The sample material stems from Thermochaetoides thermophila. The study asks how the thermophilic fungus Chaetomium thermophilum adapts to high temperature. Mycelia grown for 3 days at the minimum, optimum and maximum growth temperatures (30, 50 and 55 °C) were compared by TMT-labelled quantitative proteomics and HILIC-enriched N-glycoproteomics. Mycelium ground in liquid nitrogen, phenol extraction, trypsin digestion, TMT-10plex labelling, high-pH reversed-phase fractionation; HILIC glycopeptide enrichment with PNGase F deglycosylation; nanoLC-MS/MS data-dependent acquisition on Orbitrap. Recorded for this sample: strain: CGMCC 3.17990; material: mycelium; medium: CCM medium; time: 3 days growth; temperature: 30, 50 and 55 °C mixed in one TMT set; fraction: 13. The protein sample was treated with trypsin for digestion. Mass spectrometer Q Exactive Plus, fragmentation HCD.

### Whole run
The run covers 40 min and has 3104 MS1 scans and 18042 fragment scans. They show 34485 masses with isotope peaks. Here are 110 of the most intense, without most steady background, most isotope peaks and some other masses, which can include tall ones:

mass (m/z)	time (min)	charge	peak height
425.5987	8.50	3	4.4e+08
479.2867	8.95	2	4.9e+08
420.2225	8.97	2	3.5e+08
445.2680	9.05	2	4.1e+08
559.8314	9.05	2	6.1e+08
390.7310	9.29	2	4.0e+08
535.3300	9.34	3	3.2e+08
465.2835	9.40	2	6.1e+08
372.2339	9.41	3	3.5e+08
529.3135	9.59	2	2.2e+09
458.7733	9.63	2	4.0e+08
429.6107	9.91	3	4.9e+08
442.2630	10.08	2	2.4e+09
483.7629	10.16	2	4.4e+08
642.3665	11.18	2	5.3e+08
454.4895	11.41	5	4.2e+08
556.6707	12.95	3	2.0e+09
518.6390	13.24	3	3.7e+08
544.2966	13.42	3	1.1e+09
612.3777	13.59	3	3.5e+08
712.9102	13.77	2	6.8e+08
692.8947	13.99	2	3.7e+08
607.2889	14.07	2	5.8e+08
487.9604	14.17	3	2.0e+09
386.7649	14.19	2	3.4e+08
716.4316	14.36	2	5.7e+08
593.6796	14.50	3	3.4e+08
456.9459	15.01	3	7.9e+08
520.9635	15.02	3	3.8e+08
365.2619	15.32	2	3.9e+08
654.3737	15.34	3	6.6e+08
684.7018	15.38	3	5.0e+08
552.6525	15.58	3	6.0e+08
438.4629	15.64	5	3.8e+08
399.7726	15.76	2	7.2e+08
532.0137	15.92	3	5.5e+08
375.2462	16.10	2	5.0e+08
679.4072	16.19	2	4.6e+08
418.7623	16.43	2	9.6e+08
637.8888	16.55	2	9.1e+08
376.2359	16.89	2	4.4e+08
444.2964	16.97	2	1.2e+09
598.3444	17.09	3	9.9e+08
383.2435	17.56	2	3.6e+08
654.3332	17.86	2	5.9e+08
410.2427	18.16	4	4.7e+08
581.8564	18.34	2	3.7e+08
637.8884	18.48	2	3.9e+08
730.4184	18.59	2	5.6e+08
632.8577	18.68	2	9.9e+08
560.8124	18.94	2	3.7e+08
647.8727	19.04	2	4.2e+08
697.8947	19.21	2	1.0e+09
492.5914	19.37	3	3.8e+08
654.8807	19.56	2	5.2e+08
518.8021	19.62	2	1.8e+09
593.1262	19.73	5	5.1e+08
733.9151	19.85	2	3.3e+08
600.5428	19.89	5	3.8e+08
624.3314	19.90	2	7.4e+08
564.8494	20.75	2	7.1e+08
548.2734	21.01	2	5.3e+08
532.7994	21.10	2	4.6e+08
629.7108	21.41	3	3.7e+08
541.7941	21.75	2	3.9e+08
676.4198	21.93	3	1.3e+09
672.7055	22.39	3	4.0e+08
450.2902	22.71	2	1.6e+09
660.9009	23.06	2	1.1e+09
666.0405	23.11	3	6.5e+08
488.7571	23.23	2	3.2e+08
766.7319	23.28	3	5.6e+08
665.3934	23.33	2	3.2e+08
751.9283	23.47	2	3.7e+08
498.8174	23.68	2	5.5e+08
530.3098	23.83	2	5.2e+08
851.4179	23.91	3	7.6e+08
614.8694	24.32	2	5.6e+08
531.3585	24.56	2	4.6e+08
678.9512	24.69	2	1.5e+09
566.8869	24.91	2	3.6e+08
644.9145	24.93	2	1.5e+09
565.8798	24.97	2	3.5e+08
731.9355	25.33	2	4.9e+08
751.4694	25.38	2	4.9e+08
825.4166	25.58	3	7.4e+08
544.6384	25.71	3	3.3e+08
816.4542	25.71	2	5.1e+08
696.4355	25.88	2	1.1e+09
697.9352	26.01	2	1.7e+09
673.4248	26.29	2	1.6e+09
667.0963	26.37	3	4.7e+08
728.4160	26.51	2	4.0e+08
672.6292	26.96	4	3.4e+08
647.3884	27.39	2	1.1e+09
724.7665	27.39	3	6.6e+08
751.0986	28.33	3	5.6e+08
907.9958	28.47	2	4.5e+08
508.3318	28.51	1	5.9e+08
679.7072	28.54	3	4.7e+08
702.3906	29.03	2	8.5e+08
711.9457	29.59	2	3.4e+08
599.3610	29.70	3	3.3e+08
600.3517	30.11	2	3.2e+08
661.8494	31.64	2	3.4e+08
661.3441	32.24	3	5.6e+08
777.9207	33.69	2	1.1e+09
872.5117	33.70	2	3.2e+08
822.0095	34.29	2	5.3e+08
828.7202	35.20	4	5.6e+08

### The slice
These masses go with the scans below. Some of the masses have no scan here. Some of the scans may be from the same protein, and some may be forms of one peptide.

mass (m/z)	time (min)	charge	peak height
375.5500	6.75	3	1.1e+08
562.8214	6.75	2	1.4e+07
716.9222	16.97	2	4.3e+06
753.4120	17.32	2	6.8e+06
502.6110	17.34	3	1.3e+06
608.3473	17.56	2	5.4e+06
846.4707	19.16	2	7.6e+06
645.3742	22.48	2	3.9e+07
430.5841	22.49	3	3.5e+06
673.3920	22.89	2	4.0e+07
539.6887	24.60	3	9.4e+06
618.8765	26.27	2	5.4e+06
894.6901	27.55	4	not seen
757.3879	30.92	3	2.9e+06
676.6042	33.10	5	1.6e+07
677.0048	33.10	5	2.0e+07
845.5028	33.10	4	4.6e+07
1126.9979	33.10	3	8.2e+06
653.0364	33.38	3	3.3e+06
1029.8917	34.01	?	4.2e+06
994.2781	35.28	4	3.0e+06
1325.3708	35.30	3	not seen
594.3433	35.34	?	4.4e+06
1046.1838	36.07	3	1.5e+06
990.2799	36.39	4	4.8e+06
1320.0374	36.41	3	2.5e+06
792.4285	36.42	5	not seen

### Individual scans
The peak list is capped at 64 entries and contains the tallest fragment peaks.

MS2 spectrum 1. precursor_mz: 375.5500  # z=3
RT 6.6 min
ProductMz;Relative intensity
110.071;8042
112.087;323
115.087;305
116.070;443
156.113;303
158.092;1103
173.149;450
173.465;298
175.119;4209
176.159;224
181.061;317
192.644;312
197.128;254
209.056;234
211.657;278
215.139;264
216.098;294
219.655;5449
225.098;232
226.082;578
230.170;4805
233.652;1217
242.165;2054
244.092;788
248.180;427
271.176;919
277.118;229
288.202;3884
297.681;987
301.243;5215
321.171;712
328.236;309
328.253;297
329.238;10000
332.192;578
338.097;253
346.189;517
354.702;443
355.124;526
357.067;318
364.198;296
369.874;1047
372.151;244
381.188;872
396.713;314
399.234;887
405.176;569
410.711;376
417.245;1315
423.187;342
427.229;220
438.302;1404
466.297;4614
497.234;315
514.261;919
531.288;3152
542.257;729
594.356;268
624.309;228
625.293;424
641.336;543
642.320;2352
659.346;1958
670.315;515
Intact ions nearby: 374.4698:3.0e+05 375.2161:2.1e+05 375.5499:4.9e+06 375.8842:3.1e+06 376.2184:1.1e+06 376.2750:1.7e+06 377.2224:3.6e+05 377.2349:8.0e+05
Shortlist:
1) [TMT6plex]-VHQNEIR - 0.99
Labelled peaks: 110.071 imm H; 112.087 imm R-NH3; 158.092 y1-NH3; 175.119 y1; 216.098 NE-CO internal; 226.082 NE-H2O internal; 230.170 intact tag; 233.652 b2²⁺; 244.092 NE internal; 271.176 y2-NH3; 288.202 y2; 297.681 b3²⁺; 301.243 a1; 321.171 y5-H2O²⁺; 329.238 b1; 346.189 b4-NH3²⁺; 354.702 b4²⁺; 369.874 prec-NH3³⁺; 372.151 QNE internal; 399.234 y3-H2O; 410.711 b5-NH3²⁺; 417.245 y3; 438.302 a2; 466.297 b2; 514.261 y4-NH3; 531.288 y4; 594.356 b3; 641.336 y5-H2O; 642.320 y5-NH3; 659.346 y5

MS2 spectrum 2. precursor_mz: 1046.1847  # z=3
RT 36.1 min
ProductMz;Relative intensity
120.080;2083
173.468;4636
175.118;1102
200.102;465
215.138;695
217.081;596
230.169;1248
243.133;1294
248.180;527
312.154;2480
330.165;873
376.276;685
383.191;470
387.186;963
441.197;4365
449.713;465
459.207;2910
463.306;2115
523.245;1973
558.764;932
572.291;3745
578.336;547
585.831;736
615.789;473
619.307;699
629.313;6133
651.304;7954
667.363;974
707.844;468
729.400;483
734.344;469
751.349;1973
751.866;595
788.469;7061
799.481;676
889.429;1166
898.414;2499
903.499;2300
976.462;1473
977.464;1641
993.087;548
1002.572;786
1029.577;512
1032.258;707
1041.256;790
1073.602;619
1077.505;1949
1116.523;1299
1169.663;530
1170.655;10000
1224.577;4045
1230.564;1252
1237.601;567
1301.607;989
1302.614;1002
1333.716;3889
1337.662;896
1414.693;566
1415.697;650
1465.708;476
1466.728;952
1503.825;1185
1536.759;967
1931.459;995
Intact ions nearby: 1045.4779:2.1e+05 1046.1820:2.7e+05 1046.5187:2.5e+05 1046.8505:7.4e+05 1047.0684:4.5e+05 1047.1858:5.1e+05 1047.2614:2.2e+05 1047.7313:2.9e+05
Shortlist:
1) [TMT6plex]-STEGM[Oxidation]FFANAISVAQIFTSC[Carbamidomethyl]NQAQLR - 0.99
Labelled peaks: 120.080 imm F; 175.118 y1; 230.169 intact tag; 729.400 y6; 751.349 b5; 889.429 y7; 898.414 b6; 976.462 y8; 977.464 y8 13C; 1077.505 y9; 1116.523 b8; 1224.577 y10; 1230.564 b9; 1237.601 b10-CH4SO; 1301.607 b10; 1302.614 b10 13C; 1337.662 y11; 1414.693 b11; 1415.697 b11 13C; 1465.708 y12; 1536.759 y13

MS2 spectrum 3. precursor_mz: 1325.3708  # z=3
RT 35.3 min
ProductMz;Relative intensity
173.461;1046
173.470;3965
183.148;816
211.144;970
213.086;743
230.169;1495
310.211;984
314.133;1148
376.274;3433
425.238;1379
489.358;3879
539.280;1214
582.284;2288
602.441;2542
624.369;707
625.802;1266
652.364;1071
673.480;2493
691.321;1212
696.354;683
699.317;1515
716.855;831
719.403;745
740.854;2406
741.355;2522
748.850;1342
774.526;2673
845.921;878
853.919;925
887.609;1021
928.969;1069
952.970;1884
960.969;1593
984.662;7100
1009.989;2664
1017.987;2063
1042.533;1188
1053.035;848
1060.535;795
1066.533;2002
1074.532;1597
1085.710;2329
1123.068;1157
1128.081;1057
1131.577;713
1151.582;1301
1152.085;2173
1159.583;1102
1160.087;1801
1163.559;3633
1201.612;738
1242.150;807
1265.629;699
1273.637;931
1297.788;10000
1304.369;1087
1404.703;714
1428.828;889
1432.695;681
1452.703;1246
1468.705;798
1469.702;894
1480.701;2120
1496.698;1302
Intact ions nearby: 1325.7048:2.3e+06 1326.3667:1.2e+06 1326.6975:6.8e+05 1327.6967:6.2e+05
Shortlist:
1) [TMT6plex]-FRGESGANDSM[Oxidation]VPLVDNLLGVEMPDTPLTAILK[TMT6plex] - 0.80
2) [TMT6plex]-FRGESGANDSMVPLVDNLLGVEM[Oxidation]PDTPLTAILK[TMT6plex] - 0.20
Labelled peaks (top candidate): 183.148 PL-CO internal; 211.144 PL internal; 213.086 PD internal; 230.169 intact tag; 310.211 VPL internal; 314.133 PDT internal; 376.274 y1; 425.238 PLVD internal; 489.358 y2; 539.280 PLVDN internal; 582.284 b9²⁺; 602.441 y3; 625.802 b10²⁺; 652.364 PLVDNL internal; 673.480 y4; 699.317 b11²⁺; 719.403 b4; 748.850 b12²⁺; 774.526 y5; 853.919 b14²⁺; 887.609 y6; 960.969 b16²⁺; 984.662 y7; 1017.987 b17²⁺; 1074.532 b18²⁺; 1085.710 y8; 1159.583 b20²⁺; 1160.087 b20²⁺ 13C; 1163.559 b9; 1273.637 b22²⁺; 1297.788 y10; 1428.828 y11; 1432.695 b12-CH4SO; 1468.705 a12; 1469.702 a12 13C; 1496.698 b12

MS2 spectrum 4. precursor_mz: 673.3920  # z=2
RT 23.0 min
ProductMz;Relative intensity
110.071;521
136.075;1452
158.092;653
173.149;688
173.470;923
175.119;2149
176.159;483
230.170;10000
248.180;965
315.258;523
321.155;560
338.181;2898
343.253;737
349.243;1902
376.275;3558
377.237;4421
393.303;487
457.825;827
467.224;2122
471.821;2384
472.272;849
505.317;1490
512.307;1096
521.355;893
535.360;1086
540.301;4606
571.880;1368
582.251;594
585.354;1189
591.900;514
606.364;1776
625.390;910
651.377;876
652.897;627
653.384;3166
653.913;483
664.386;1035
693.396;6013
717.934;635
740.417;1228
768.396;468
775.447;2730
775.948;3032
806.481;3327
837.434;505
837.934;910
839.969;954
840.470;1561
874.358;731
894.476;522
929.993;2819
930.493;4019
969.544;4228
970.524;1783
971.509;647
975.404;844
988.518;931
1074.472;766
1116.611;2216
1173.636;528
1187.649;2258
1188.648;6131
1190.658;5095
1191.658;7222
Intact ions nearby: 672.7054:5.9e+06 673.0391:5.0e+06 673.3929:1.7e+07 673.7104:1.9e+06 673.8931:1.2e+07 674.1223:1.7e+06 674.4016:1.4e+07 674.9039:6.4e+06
Shortlist:
1) [TMT6plex]-FYISTEK[TMT6plex] - 0.99
Labelled peaks: 136.075 imm Y; 230.170 intact tag; 349.243 a1; 376.275 y1; 377.237 b1; 505.317 y2; 512.307 a2; 540.301 b2; 606.364 y3; 625.390 a3; 653.384 b3; 664.386 prec-H2O²⁺; 693.396 y4; 740.417 b4; 806.481 y5; 969.544 y6
Probably co-isolated: [TMT6plex]-LK[TMT6plex]LEVTYEDEYR (3+), giving 175.119 y1; 338.181 y2; 467.224 y3; 582.251 y4; 874.358 y6; 975.404 y7; 1074.472 y8

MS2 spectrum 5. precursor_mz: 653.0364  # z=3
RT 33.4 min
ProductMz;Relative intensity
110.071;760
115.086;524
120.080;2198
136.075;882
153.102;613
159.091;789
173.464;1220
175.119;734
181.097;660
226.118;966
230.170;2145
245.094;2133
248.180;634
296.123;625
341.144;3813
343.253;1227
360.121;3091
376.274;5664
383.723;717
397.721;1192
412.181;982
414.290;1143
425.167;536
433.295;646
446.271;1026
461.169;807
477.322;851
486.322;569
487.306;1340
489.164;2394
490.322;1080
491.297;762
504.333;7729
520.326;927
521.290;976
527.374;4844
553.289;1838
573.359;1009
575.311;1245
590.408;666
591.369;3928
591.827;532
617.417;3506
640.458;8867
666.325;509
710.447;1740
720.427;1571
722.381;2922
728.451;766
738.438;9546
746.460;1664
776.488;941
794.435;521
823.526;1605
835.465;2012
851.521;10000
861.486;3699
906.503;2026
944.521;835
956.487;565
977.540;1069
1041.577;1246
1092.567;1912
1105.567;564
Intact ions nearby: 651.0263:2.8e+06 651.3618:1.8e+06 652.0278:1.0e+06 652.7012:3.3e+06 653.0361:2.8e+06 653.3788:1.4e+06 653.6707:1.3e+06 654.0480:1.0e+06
Shortlist:
1) [TMT6plex]-LFTFLPM[Oxidation]DEIQK[TMT6plex] with an M+1 precursor - 0.99
Labelled peaks: 120.080 imm F; 230.170 intact tag; 245.094 PM[Oxidation] internal; 343.253 b1; 360.121 PM[Oxidation]D internal; 376.274 y1; 486.322 y2-H2O; 487.306 y2-NH3; 489.164 PM[Oxidation]DE internal; 490.322 b2; 504.333 y2; 521.290 y7-CH4SO²⁺; 553.289 y7²⁺; 573.359 b3-H2O; 591.369 b3; 617.417 y3; 710.447 a4; 720.427 b4-H2O; 728.451 y4-H2O; 738.438 b4; 746.460 y4; 823.526 a5; 851.521 b5; 861.486 y5; 944.521 y6-CH4SO; 1041.577 y7-CH4SO; 1105.567 y7

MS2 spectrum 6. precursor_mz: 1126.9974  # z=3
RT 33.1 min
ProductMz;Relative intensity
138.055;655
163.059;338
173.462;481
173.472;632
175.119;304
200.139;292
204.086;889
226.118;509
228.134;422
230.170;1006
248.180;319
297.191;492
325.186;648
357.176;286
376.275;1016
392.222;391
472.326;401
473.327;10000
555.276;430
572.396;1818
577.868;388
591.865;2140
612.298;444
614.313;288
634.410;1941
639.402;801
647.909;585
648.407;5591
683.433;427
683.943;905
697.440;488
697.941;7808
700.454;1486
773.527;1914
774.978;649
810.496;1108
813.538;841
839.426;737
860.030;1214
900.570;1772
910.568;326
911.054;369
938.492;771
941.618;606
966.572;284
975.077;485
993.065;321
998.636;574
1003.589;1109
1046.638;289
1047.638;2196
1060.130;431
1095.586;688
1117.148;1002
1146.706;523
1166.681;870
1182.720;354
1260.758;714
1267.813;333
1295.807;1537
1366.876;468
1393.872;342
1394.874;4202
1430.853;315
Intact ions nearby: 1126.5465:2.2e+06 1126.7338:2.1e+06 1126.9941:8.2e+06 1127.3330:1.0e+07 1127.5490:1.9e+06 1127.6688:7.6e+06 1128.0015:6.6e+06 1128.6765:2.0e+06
Shortlist:
1) [TMT6plex]-SVK[TMT6plex]PAGPSLVPGAVTEGLNVFSLQVPK[TMT6plex] - 0.99
Labelled peaks: 200.139 LN-CO internal; 226.118 PAG internal; 228.134 LN internal; 230.170 intact tag; 325.186 QVP internal; 376.275 y1; 473.327 y2; 555.276 PGAVTE internal; 572.396 y3; 591.865 b8²⁺; 639.402 b9-H2O²⁺; 648.407 b9²⁺; 683.433 y4-NH3; 697.941 b10²⁺; 700.454 y4; 773.527 b3; 774.978 b12²⁺; 810.496 b13²⁺; 813.538 y5; 860.030 b14²⁺; 900.570 y6; 941.618 b5; 975.077 b16²⁺; 993.065 y17²⁺; 998.636 b6; 1003.589 b17²⁺; 1047.638 y7; 1060.130 b18²⁺; 1117.148 b19²⁺; 1146.706 y8; 1166.681 b20²⁺; 1182.720 b8; 1260.758 y9; 1267.813 a9; 1295.807 b9; 1366.876 a10; 1394.874 b10; 1430.853 y11

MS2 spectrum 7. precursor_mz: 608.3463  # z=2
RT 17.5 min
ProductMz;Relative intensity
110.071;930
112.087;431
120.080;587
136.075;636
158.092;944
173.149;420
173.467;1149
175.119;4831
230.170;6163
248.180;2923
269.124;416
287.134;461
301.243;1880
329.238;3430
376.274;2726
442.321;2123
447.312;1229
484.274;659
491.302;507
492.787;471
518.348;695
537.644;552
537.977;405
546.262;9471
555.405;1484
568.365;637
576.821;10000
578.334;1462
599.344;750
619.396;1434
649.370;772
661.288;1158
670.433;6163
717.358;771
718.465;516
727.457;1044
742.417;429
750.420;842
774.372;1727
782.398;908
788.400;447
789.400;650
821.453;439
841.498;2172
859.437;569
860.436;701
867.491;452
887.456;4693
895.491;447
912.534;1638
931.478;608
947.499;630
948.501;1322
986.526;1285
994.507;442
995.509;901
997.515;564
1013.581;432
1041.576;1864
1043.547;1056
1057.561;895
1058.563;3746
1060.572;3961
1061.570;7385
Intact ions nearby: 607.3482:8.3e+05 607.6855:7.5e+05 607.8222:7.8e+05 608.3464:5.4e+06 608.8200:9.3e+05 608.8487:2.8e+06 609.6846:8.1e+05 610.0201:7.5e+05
Shortlist:
1) [TMT6plex]-VLLN[Deamidated]GNAER - 0.99
Labelled peaks: 112.087 imm R-NH3; 158.092 y1-NH3; 175.119 y1; 230.170 intact tag; 287.134 y2-NH3; 301.243 a1; 329.238 b1; 442.321 b2; 546.262 y5; 555.405 b3; 599.344 prec-H2O²⁺; 661.288 y6; 670.433 b4; 727.457 b5; 774.372 y7; 841.498 b6; 887.456 y8; 912.534 b7; 1013.581 a8; 1041.576 b8

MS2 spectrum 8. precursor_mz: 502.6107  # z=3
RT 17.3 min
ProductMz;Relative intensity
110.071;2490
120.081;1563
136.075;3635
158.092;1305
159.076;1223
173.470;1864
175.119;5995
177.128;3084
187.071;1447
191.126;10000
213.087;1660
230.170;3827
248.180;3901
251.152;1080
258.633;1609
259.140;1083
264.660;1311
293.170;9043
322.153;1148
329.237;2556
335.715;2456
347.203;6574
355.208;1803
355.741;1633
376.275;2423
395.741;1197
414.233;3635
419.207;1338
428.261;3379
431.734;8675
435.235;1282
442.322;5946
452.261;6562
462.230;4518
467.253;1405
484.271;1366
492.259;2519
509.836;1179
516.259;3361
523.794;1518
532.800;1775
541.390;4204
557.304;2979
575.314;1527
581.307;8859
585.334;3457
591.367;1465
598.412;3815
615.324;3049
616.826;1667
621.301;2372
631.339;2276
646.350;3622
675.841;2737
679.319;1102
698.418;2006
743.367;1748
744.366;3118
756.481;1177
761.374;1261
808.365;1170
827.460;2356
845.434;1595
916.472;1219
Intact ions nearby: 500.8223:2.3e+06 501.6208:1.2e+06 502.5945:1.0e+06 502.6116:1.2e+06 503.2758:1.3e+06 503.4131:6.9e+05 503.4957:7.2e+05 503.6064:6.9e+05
Shortlist:
1) [TMT6plex]-VIVGTGEEGIM[Oxidation]R - 0.99
Labelled peaks: 158.092 y1-NH3; 175.119 y1; 230.170 intact tag; 322.153 y2; 329.237 b1; 428.261 y4-CH4SO; 435.235 y3; 442.322 b2; 492.259 y4; 541.390 b3; 557.304 y5-CH4SO; 598.412 b4; 621.301 y5; 743.367 y7-CH4SO; 756.481 b6

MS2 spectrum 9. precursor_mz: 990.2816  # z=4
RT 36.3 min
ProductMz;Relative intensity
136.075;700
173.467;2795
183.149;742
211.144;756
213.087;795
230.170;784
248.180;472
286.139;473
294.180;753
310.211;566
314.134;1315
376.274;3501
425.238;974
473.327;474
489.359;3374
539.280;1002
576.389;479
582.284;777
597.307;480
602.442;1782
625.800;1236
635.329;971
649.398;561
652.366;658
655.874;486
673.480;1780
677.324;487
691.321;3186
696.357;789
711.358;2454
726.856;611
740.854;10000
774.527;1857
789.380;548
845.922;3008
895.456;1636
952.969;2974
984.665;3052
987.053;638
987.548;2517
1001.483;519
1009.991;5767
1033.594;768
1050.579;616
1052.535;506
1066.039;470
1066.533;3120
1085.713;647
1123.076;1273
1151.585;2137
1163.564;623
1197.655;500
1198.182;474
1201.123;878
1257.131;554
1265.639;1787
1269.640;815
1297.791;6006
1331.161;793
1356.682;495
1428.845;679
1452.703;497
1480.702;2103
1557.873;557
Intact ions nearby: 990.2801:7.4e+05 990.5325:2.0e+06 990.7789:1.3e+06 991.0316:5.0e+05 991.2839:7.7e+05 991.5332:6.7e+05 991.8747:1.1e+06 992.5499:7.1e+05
Shortlist:
1) [TMT6plex]-FRGESGANDSMVPLVDNLLGVEMPDTPLTAILK[TMT6plex] - 0.99
Labelled peaks: 183.149 PL-CO internal; 211.144 PL internal; 213.087 PD internal; 230.170 intact tag; 286.139 GVE internal; 310.211 VPL internal; 314.134 PDT internal; 376.274 y1; 425.238 PLVD internal; 489.359 y2; 539.280 PLVDN internal; 582.284 b9²⁺; 602.442 y3; 625.800 b10²⁺; 649.398 y10²⁺; 652.366 PLVDNL internal; 673.480 y4; 691.321 b11²⁺; 740.854 b12²⁺; 774.527 y5; 789.380 b13²⁺; 845.922 b14²⁺; 895.456 b15²⁺; 952.969 b16²⁺; 984.665 y7; 1001.483 b17-NH3²⁺; 1009.991 b17²⁺; 1066.533 b18²⁺; 1085.713 y8; 1123.076 b19²⁺; 1151.585 b20²⁺; 1163.564 b9; 1201.123 b21²⁺; 1257.131 b22-NH3²⁺; 1265.639 b22²⁺; 1297.791 y10; 1331.161 b23²⁺; 1452.703 a12; 1480.702 b12; 1557.873 y12

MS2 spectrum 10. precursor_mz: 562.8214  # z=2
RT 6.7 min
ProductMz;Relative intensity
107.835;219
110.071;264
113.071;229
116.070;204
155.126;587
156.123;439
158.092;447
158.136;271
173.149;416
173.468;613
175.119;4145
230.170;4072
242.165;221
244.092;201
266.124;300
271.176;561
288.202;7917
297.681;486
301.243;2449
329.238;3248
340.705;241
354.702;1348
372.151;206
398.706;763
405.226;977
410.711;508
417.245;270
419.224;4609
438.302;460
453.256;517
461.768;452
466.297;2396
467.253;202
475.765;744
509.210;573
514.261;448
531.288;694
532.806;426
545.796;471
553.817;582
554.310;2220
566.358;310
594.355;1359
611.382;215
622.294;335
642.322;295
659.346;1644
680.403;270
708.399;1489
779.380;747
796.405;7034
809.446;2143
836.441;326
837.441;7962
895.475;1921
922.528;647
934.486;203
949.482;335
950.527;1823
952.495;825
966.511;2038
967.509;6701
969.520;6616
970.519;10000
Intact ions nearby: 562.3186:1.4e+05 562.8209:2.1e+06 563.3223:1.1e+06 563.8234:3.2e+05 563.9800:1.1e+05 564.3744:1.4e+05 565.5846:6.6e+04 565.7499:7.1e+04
The same neutral mass as scan 1, at another charge and at about the same time. Shared peaks include that scan's b2, b3, b4²⁺, y1, y2, y3, y4 and y5.
Shortlist:
1) [TMT6plex]-VHQNEIR - 0.99
Labelled peaks: 110.071 imm H; 158.092 y1-NH3; 175.119 y1; 230.170 intact tag; 244.092 NE internal; 266.124 HQ internal; 271.176 y2-NH3; 288.202 y2; 301.243 a1; 329.238 b1; 354.702 b4²⁺; 372.151 QNE internal; 398.706 y6²⁺; 410.711 b5-NH3²⁺; 417.245 y3; 419.224 b5²⁺; 438.302 a2; 466.297 b2; 467.253 b6-NH3²⁺; 475.765 b6²⁺; 509.210 HQNE internal; 514.261 y4-NH3; 531.288 y4; 553.817 prec-H2O²⁺; 554.310 prec-NH3²⁺; 566.358 a3; 594.355 b3; 642.322 y5-NH3; 659.346 y5; 680.403 a4; 708.399 b4; 779.380 y6-NH3; 796.405 y6; 809.446 a5; 837.441 b5; 922.528 a6; 950.527 b6

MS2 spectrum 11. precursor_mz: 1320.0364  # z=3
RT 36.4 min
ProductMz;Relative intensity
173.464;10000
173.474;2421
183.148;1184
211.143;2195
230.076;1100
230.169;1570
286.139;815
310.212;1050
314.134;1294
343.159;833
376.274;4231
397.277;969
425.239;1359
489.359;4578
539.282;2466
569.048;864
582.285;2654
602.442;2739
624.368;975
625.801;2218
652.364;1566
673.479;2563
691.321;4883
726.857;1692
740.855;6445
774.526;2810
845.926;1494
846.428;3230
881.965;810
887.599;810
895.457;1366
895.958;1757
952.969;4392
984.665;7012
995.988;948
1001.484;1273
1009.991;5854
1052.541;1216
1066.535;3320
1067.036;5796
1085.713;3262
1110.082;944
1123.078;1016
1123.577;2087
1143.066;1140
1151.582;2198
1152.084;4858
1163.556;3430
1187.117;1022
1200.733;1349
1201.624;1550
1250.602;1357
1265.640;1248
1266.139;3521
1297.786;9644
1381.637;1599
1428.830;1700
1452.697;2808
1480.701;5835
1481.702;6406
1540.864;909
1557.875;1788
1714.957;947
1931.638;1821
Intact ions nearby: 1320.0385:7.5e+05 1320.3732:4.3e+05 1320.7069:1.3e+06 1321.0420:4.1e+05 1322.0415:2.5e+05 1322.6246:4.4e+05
Same neutral mass as scan 9, in a different charge state and at about the same time. Shared peaks include scan 9's y2, y3, y4, y5, y7, y8, y10 and y12.
Shortlist:
1) [TMT6plex]-FRGESGANDSMVPLVDNLLGVEMPDTPLTAILK[TMT6plex] - 0.99
Labelled peaks: 183.148 PL-CO internal; 211.143 PL internal; 230.076 ND internal; 230.169 intact tag; 286.139 GVE internal; 310.212 VPL internal; 314.134 PDT internal; 343.159 DNL internal; 376.274 y1; 425.239 PLVD internal; 489.359 y2; 539.282 PLVDN internal; 582.285 b9²⁺; 602.442 y3; 625.801 b10²⁺; 652.364 PLVDNL internal; 673.479 y4; 691.321 b11²⁺; 740.855 b12²⁺; 774.526 y5; 845.926 b14²⁺; 846.428 b6-NH3; 895.457 b15²⁺; 895.958 b15²⁺ 13C; 952.969 b16²⁺; 984.665 y7; 1001.484 b17-NH3²⁺; 1009.991 b17²⁺; 1066.535 b18²⁺; 1067.036 b18²⁺ 13C; 1085.713 y8; 1123.078 b19²⁺; 1123.577 b19²⁺ 13C; 1143.066 b20-NH3²⁺; 1151.582 b20²⁺; 1152.084 b20²⁺ 13C; 1163.556 b9; 1200.733 y9; 1250.602 b10; 1265.640 b22²⁺; 1266.139 b22²⁺ 13C; 1297.786 y10; 1381.637 b11; 1428.830 y11; 1480.701 b12; 1481.702 b12 13C; 1557.875 y12

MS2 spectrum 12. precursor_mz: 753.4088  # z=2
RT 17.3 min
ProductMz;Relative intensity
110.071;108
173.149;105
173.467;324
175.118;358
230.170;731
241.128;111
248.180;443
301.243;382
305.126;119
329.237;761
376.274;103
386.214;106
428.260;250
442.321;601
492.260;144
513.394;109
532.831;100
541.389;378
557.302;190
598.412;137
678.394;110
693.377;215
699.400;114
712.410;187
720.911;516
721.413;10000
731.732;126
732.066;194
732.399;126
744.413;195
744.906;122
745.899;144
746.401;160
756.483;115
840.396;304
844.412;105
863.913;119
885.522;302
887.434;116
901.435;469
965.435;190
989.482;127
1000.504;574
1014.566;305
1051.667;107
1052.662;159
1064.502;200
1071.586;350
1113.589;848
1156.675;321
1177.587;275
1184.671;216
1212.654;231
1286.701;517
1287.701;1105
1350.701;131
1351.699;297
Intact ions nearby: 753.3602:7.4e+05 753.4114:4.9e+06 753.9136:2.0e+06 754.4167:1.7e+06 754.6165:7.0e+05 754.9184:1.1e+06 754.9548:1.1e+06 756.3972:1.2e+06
Same neutral mass as scan 8, in a different charge state and at about the same time. Recurring here: that scan's b1, b2, b3, b4, b6, y1 and y4.
Shortlist:
1) [TMT6plex]-VIVGTGEEGIM[Oxidation]R - 0.99
Labelled peaks: 175.118 y1; 230.170 intact tag; 301.243 a1; 305.126 y2-NH3; 329.237 b1; 428.260 y4-CH4SO; 442.321 b2; 492.260 y4; 513.394 a3; 541.389 b3; 557.302 y5-CH4SO; 598.412 b4; 721.413 prec-CH4SO²⁺; 744.413 prec-H2O²⁺; 744.906 prec-NH3²⁺; 756.483 b6; 844.412 y8-CH4SO; 885.522 b7; 901.435 y9-CH4SO; 965.435 y9; 1000.504 y10-CH4SO; 1014.566 b8; 1064.502 y10; 1071.586 b9; 1113.589 y11-CH4SO; 1156.675 a10; 1177.587 y11; 1184.671 b10

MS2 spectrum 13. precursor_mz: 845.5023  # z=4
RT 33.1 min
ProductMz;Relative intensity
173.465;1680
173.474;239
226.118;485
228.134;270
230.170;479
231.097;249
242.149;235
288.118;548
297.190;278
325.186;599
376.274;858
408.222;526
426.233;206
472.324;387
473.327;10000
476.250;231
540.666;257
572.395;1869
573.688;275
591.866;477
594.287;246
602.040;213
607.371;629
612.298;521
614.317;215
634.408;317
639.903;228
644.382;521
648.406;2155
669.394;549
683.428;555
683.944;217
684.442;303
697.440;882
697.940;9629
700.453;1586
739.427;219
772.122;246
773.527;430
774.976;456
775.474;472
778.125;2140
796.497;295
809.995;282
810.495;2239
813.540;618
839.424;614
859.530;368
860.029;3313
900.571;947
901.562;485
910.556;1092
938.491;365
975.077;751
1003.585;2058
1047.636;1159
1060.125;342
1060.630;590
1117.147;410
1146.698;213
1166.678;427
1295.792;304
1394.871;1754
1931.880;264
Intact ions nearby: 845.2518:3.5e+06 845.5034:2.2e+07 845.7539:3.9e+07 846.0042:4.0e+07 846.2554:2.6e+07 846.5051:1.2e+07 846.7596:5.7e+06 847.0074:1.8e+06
Same neutral mass as scan 6, at another charge and at about the same time. Recurring here: scan 6's y1, y2, y3, y4, y5, y6, y7 and y8.
Shortlist:
1) [TMT6plex]-SVK[TMT6plex]PAGPSLVPGAVTEGLNVFSLQVPK[TMT6plex] - 0.99
Labelled peaks: 226.118 PAG internal; 228.134 LN internal; 230.170 intact tag; 231.097 TE internal; 242.149 LQ internal; 288.118 TEG internal; 325.186 QVP internal; 376.274 y1; 426.233 PGAVT internal; 473.327 y2; 476.250 FSLQ internal; 572.395 y3; 591.866 b8²⁺; 648.406 b9²⁺; 683.428 y4-NH3; 697.940 b10²⁺; 700.453 y4; 773.527 b3; 774.976 b12²⁺; 775.474 b12²⁺ 13C; 810.495 b13²⁺; 813.540 y5; 860.029 b14²⁺; 900.571 y6; 910.556 b15²⁺; 975.077 b16²⁺; 1003.585 b17²⁺; 1047.636 y7; 1060.125 b18²⁺; 1060.630 b18²⁺ 13C; 1117.147 b19²⁺; 1146.698 y8; 1166.678 b20²⁺; 1394.871 b10

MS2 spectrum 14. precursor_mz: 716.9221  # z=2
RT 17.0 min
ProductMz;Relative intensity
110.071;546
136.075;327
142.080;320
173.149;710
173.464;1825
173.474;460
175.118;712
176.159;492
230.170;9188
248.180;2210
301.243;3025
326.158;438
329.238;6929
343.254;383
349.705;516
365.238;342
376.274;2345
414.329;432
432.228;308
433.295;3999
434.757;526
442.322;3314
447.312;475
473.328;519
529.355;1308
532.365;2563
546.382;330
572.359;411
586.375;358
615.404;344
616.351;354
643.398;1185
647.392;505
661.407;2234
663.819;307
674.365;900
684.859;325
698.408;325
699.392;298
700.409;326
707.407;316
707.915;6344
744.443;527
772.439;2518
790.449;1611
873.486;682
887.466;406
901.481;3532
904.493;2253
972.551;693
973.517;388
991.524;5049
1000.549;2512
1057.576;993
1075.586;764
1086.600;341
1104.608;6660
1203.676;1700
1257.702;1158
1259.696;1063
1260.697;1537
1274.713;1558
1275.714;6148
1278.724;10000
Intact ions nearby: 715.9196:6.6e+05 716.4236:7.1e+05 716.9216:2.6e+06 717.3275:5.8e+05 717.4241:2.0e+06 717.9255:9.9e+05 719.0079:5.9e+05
Shortlist:
1) [TMT6plex]-VLSNEEVGK[TMT6plex] - 0.99
Labelled peaks: 230.170 intact tag; 301.243 a1; 329.238 b1; 376.274 y1; 414.329 a2; 433.295 y2; 442.322 b2; 529.355 b3; 532.365 y3; 615.404 a4; 643.398 b4; 661.407 y4; 707.915 prec-H2O²⁺; 744.443 a5; 772.439 b5; 790.449 y5; 873.486 a6; 887.466 y6-NH3; 901.481 b6; 904.493 y6; 972.551 a7; 973.517 y7-H2O; 991.524 y7; 1000.549 b7; 1057.576 b8; 1086.600 y8-H2O; 1104.608 y8

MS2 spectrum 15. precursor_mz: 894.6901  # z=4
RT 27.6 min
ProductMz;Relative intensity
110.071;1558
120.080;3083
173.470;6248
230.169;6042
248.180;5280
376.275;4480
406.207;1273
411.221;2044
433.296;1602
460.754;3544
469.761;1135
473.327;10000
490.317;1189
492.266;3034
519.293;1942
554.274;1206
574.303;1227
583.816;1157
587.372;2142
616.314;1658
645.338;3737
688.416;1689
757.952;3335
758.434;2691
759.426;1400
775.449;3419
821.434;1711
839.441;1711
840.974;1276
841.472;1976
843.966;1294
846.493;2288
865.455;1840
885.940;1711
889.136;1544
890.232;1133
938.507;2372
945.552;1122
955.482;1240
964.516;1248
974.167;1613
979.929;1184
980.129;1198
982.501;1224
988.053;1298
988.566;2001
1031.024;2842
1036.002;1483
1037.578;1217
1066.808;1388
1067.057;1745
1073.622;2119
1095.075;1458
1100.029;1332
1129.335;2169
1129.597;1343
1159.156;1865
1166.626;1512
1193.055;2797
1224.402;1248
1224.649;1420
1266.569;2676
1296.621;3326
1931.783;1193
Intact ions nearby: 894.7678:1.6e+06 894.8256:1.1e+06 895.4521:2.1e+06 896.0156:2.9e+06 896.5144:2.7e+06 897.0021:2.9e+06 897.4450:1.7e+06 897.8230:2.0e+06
Shortlist:
1) [TMT6plex]-DAGPPATVVEMGTFVHAC[Carbamidomethyl]EGEM[Oxidation]VVASTNPK[TMT6plex] - 0.98
Labelled peaks: 110.071 imm H; 120.080 imm F; 230.169 intact tag; 376.275 y1; 473.327 y2; 587.372 y3; 688.416 y4; 775.449 y5; 821.434 b7-H2O; 839.441 b7; 846.493 y6; 938.507 b8; 945.552 y7; 955.482 b17²⁺; 1037.578 b9; 1100.029 b19²⁺; 1166.626 b10; 1193.055 b21²⁺; 1266.569 b22²⁺

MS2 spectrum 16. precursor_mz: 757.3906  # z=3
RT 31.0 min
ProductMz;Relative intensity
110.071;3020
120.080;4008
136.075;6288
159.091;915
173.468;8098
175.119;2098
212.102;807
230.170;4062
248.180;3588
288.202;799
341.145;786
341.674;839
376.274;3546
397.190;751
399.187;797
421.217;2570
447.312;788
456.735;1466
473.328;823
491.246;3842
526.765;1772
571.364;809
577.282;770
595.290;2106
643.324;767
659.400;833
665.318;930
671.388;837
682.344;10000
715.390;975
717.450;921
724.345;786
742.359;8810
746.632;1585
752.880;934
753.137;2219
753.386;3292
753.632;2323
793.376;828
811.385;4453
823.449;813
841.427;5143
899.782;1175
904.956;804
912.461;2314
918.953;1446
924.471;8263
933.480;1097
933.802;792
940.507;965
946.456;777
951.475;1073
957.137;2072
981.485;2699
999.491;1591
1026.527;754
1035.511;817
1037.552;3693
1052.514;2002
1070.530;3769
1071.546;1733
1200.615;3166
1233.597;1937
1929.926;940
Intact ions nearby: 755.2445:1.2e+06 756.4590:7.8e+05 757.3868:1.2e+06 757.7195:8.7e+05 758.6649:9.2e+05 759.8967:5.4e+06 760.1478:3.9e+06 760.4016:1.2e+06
Shortlist:
1) [TMT6plex]-DYSFVASAYLLEPC[Carbamidomethyl]HLR - 0.90
Labelled peaks: 110.071 imm H; 120.080 imm F; 136.075 imm Y; 175.119 y1; 230.170 intact tag; 288.202 y2; 341.674 y5²⁺; 397.190 y6-H2O²⁺; 577.282 b3-H2O; 595.290 b3; 665.318 y5-NH3; 682.344 y5; 724.345 b4-H2O; 742.359 b4; 793.376 y6-H2O; 811.385 y6; 841.427 b5; 912.461 b6; 924.471 y7; 981.485 b7-H2O; 999.491 b7; 1037.552 y8; 1052.514 b8-H2O; 1070.530 b8; 1200.615 y9; 1233.597 b9

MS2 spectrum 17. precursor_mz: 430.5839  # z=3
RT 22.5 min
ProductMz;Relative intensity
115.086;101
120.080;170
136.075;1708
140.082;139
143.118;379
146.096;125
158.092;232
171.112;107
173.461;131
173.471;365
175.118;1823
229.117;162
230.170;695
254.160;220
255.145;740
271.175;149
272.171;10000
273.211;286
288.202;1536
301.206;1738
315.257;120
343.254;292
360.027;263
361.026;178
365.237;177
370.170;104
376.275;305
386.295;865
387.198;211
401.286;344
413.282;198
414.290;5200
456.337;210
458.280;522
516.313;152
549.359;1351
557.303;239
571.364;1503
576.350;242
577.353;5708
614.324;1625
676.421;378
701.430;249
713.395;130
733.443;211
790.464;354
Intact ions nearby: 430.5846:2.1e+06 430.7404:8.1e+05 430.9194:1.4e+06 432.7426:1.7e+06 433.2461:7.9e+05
Shortlist:
1) [TMT6plex]-ALYVGGLDPR - 0.99
Labelled peaks: 136.075 imm Y; 143.118 GL-CO internal; 158.092 y1-NH3; 171.112 GL internal; 175.118 y1; 229.117 LD internal; 230.170 intact tag; 254.160 y2-H2O; 255.145 y2-NH3; 272.171 y2; 273.211 a1; 301.206 b1; 370.170 y3-NH3; 386.295 a2; 387.198 y3; 414.290 b2; 549.359 a3; 557.303 y5; 577.353 b3; 614.324 y6; 676.421 b4; 713.395 y7; 733.443 b5; 790.464 b6

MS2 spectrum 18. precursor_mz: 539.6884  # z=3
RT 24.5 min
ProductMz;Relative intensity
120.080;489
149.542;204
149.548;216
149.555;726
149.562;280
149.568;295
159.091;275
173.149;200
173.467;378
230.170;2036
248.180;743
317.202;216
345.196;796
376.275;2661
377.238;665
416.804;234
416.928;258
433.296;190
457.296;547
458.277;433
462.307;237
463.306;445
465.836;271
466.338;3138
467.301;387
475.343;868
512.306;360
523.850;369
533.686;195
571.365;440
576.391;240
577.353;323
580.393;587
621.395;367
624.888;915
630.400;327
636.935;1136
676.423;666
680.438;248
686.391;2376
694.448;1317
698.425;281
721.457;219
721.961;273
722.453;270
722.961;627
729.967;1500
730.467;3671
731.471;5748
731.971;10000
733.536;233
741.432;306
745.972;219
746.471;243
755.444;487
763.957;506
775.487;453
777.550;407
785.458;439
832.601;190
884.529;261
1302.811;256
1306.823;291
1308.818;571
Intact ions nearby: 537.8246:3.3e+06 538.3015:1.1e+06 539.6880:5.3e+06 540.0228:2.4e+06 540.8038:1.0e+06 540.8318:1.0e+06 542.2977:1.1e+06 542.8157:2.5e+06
Shortlist:
1) [TMT6plex]-DLLDVVK[TMT6plex]K[TMT6plex] - 0.99
Labelled peaks: 230.170 intact tag; 317.202 a1; 345.196 b1; 376.275 y1; 416.804 y3²⁺; 458.277 b2; 466.338 y4²⁺; 523.850 y5²⁺; 533.686 prec-H2O³⁺; 571.365 b3; 580.393 y6²⁺; 621.395 b7²⁺; 636.935 y7²⁺; 686.391 b4; 733.536 y2; 785.458 b5; 832.601 y3; 884.529 b6

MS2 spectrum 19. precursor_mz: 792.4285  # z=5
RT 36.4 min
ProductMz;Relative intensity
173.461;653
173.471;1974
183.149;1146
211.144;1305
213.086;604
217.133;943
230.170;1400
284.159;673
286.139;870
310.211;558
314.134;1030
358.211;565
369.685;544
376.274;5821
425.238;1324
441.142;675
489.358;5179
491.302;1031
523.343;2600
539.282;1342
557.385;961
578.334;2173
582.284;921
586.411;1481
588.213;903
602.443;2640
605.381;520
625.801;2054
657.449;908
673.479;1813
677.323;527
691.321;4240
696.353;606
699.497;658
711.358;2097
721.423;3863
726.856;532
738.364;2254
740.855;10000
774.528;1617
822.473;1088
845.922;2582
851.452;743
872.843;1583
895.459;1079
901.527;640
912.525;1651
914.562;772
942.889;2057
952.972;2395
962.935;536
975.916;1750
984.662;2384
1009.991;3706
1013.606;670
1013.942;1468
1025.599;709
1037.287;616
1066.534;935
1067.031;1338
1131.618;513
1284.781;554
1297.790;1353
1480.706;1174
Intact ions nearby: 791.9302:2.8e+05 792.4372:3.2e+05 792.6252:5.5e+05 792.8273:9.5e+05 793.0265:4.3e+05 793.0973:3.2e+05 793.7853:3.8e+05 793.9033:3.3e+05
Same neutral mass as scan 9, at another charge and at about the same time. Shared peaks include that scan's b18²⁺, y1, y2, y3, y4, y5, y7 and y10.
Shortlist:
1) [TMT6plex]-FRGESGANDSMVPLVDNLLGVEMPDTPLTAILK[TMT6plex] - 0.99
Labelled peaks: 183.149 PL-CO internal; 211.144 PL internal; 213.086 PD internal; 230.170 intact tag; 286.139 GVE internal; 310.211 VPL internal; 314.134 PDT internal; 376.274 y1; 425.238 PLVD internal; 489.358 y2; 539.282 PLVDN internal; 582.284 b9²⁺; 602.443 y3; 625.801 b10²⁺; 673.479 y4; 691.321 b11²⁺; 740.855 b12²⁺; 774.528 y5; 845.922 b14²⁺; 895.459 b15²⁺; 952.972 b16²⁺; 984.662 y7; 1009.991 b17²⁺; 1066.534 b18²⁺; 1067.031 b18²⁺ 13C; 1297.790 y10; 1480.706 b12

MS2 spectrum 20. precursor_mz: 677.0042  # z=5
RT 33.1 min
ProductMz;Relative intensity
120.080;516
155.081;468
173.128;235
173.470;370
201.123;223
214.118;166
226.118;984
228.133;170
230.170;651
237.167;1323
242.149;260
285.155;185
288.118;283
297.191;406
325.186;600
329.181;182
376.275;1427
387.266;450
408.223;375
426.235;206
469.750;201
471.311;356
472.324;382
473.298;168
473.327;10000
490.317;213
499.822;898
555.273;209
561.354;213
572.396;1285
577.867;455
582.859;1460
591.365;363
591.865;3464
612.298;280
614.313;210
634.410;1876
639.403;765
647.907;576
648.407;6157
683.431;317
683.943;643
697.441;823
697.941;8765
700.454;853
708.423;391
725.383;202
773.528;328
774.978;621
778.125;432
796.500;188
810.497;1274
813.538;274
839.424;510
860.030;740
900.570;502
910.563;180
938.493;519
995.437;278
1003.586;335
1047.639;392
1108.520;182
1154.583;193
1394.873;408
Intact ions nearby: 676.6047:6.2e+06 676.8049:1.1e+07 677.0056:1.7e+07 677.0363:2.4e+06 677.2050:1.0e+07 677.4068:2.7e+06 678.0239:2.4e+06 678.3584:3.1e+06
Shortlist:
1) [TMT6plex]-SVK[TMT6plex]PAGPSLVPGAVTEGLNVFSLQVPK[TMT6plex] with an M+2 precursor - 0.95
2) [TMT6plex]-SVK[TMT6plex]PAGPSLVPGAVTEGLN[Deamidated]VFSLQVPK[TMT6plex] with an M+1 precursor - 0.05
Labelled peaks (top candidate): 120.080 imm F; 155.081 GP internal; 173.128 SL-CO internal; 201.123 SL internal; 214.118 NV internal; 226.118 PAG internal; 228.133 LN internal; 230.170 intact tag; 237.167 y2²⁺; 242.149 LQ internal; 285.155 GLN internal; 288.118 TEG internal; 325.186 QVP internal; 329.181 SLQ internal; 376.275 y1; 387.266 b3²⁺; 426.235 PGAVT internal; 471.311 b5²⁺; 473.327 y2; 499.822 b6²⁺; 555.273 PGAVTE internal; 572.396 y3; 582.859 b8-H2O²⁺; 591.865 b8²⁺; 639.403 b9-H2O²⁺; 648.407 b9²⁺; 683.431 y4-NH3; 697.941 b10²⁺; 700.454 y4; 773.528 b3; 774.978 b12²⁺; 810.497 b13²⁺; 813.538 y5; 860.030 b14²⁺; 900.570 y6; 910.563 b15²⁺; 1003.586 b17²⁺; 1047.639 y7; 1394.873 b10

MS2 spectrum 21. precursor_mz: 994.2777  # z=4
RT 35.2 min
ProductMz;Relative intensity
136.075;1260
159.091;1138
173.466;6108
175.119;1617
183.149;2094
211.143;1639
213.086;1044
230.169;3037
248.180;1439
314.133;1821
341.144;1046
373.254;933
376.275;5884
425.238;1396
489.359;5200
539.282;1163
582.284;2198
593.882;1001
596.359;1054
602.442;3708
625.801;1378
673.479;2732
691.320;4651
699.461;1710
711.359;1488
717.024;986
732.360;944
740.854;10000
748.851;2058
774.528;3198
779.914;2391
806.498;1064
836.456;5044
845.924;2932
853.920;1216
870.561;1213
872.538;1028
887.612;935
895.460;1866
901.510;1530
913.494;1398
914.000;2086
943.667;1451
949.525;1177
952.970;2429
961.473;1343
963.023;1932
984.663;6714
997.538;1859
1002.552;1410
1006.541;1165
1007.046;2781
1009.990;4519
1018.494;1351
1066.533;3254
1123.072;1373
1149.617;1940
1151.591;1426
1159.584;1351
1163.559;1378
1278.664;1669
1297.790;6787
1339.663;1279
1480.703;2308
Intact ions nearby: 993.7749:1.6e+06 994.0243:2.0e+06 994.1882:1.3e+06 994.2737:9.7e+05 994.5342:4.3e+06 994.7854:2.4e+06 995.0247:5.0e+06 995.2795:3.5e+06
Relative to scan 19, the neutral mass is about 15.98 Da heavier. Recurring here: that scan's b18²⁺, y1, y2, y3, y4, y5, y7 and y10.
Shortlist:
1) [TMT6plex]-FRGESGANDSMVPLVDNLLGVEM[Oxidation]PDTPLTAILK[TMT6plex] - 0.99
Labelled peaks: 183.149 PL-CO internal; 211.143 PL internal; 213.086 PD internal; 230.169 intact tag; 314.133 PDT internal; 376.275 y1; 425.238 PLVD internal; 489.359 y2; 539.282 PLVDN internal; 582.284 b9²⁺; 602.442 y3; 625.801 b10²⁺; 673.479 y4; 691.320 b11²⁺; 740.854 b12²⁺; 774.528 y5; 845.924 b14²⁺; 887.612 y6; 895.460 b15²⁺; 952.970 b16²⁺; 984.663 y7; 1009.990 b17²⁺; 1066.533 b18²⁺; 1123.072 b19²⁺; 1151.591 b20²⁺; 1163.559 b9; 1297.790 y10; 1480.703 b12

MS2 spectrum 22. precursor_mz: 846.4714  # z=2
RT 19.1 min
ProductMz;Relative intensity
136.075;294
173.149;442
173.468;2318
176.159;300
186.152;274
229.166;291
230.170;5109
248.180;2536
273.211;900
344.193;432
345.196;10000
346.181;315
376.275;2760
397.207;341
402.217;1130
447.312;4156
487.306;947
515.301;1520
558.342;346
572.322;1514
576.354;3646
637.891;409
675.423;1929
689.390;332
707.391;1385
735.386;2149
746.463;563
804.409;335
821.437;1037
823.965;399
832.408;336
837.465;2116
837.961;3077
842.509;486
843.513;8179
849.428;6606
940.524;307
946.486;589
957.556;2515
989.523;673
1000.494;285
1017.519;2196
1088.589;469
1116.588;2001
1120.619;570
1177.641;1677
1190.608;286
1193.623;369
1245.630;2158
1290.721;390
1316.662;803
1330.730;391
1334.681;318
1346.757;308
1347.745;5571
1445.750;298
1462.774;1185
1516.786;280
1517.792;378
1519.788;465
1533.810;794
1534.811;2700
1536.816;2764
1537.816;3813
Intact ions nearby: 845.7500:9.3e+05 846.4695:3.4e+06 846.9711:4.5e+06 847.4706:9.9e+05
Shortlist:
1) [TMT6plex]-N[Deamidated]GLGYNPAVEAK[TMT6plex] - 0.99
Labelled peaks: 136.075 imm Y; 230.170 intact tag; 345.196 b1; 376.275 y1; 397.207 PAVE internal; 402.217 b2; 447.312 y2; 487.306 a3; 515.301 b3; 558.342 y3-H2O; 572.322 b4; 576.354 y3; 675.423 y4; 707.391 a5; 735.386 b5; 746.463 y5; 821.437 a6; 832.408 b6-NH3; 837.465 prec-H2O²⁺; 837.961 prec-NH3²⁺; 843.513 y6; 849.428 b6; 940.524 y7-NH3; 946.486 b7; 957.556 y7; 989.523 a8; 1000.494 b8-NH3; 1017.519 b8; 1088.589 a9; 1116.588 b9; 1120.619 y8; 1177.641 y9; 1245.630 b10; 1290.721 y10; 1316.662 b11; 1330.730 y11-NH3; 1347.745 y11

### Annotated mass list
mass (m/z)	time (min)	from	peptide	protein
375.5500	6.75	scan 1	[TMT6plex]-VHQNEIR	Putative polyadenylated RNA protein (G0SFK3)
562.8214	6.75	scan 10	[TMT6plex]-VHQNEIR	Putative polyadenylated RNA protein (G0SFK3)
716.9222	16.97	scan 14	[TMT6plex]-VLSNEEVGK[TMT6plex]	propanoyl-CoA C-acyltransferase (G0RZ23)
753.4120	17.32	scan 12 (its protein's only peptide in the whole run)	[TMT6plex]-VIVGTGEEGIM[Oxidation]R	catechol O-methyltransferase (G0S7X6) (rests on one peptide)
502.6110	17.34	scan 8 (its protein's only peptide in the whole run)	[TMT6plex]-VIVGTGEEGIM[Oxidation]R	catechol O-methyltransferase (G0S7X6) (rests on one peptide)
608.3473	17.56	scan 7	[TMT6plex]-VLLN[Deamidated]GNAER	Annexin (G0SAF7)
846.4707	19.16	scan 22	[TMT6plex]-N[Deamidated]GLGYNPAVEAK[TMT6plex]	propanoyl-CoA C-acyltransferase (G0RZ23)
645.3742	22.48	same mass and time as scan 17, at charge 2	[TMT6plex]-ALYVGGLDPR	Putative polyadenylated RNA protein (G0SFK3)
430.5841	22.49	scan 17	[TMT6plex]-ALYVGGLDPR	Putative polyadenylated RNA protein (G0SFK3)
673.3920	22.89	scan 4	[TMT6plex]-FYISTEK[TMT6plex]	H/ACA ribonucleoprotein complex subunit (G0SAZ1)
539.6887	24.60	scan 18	[TMT6plex]-DLLDVVK[TMT6plex]K[TMT6plex]	Annexin (G0SAF7)
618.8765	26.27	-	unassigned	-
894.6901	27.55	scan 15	[TMT6plex]-DAGPPATVVEMGTFVHAC[Carbamidomethyl]EGEM[Oxidation]VVASTNPK[TMT6plex]	H/ACA ribonucleoprotein complex subunit (G0SAZ1)
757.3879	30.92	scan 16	[TMT6plex]-DYSFVASAYLLEPC[Carbamidomethyl]HLR	Indoleamine 2,3-dioxygenase-like protein (G0SDG5)
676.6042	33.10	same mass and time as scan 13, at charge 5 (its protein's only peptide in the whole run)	[TMT6plex]-SVK[TMT6plex]PAGPSLVPGAVTEGLNVFSLQVPK[TMT6plex]	CTHT_0025050 (rests on one peptide)
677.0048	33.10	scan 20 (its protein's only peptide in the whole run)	[TMT6plex]-SVK[TMT6plex]PAGPSLVPGAVTEGLNVFSLQVPK[TMT6plex] with an M+2 precursor	CTHT_0025050 (rests on one peptide)
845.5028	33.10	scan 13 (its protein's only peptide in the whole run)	[TMT6plex]-SVK[TMT6plex]PAGPSLVPGAVTEGLNVFSLQVPK[TMT6plex]	CTHT_0025050 (rests on one peptide)
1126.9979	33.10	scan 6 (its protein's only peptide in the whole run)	[TMT6plex]-SVK[TMT6plex]PAGPSLVPGAVTEGLNVFSLQVPK[TMT6plex]	CTHT_0025050 (rests on one peptide)
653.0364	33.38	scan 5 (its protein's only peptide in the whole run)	[TMT6plex]-LFTFLPM[Oxidation]DEIQK[TMT6plex] with an M+1 precursor	Tyrosine--tRNA ligase (G0SD63) (rests on one peptide)
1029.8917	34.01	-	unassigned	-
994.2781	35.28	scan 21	[TMT6plex]-FRGESGANDSMVPLVDNLLGVEM[Oxidation]PDTPLTAILK[TMT6plex]	Indoleamine 2,3-dioxygenase-like protein (G0SDG5)
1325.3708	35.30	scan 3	[TMT6plex]-FRGESGANDSM[Oxidation]VPLVDNLLGVEMPDTPLTAILK[TMT6plex] (site uncertain)	Indoleamine 2,3-dioxygenase-like protein (G0SDG5)
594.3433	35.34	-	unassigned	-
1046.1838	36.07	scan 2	[TMT6plex]-STEGM[Oxidation]FFANAISVAQIFTSC[Carbamidomethyl]NQAQLR	Annexin (G0SAF7)
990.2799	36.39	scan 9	[TMT6plex]-FRGESGANDSMVPLVDNLLGVEMPDTPLTAILK[TMT6plex]	Indoleamine 2,3-dioxygenase-like protein (G0SDG5)
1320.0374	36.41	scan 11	[TMT6plex]-FRGESGANDSMVPLVDNLLGVEMPDTPLTAILK[TMT6plex]	Indoleamine 2,3-dioxygenase-like protein (G0SDG5)
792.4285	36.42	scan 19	[TMT6plex]-FRGESGANDSMVPLVDNLLGVEMPDTPLTAILK[TMT6plex]	Indoleamine 2,3-dioxygenase-like protein (G0SDG5)

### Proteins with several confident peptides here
- Scans 1, 10 and 17: 2 peptides of Putative polyadenylated RNA protein (CTHT_0071140, G0SFK3, Chaetomium thermophilum). These scans cover residues 94-103 and 158-164 of its 485 residues.
- Scans 2, 7 and 18: 3 peptides of Annexin (CTHT_0042110, G0SAF7, Chaetomium thermophilum). These scans cover residues 395-420, 433-440 and 518-526 of its 533 residues.
- Scans 3, 9, 11, 16, 19 and 21: 2 peptides of Indoleamine 2,3-dioxygenase-like protein (CTHT_0051700, G0SDG5, Chaetomium thermophilum). These scans cover residues 104-120 and 300-332 of its 477 residues.
- Scans 4 and 15: 2 peptides of H/ACA ribonucleoprotein complex subunit (CTHT_0048300, G0SAZ1, Chaetomium thermophilum). These scans cover residues 28-57 and 107-113 of its 193 residues.
- Scans 14 and 22: 2 peptides of propanoyl-CoA C-acyltransferase (CTHT_0001440, G0RZ23, Chaetomium thermophilum). These scans cover residues 407-415 and 417-428 of its 462 residues.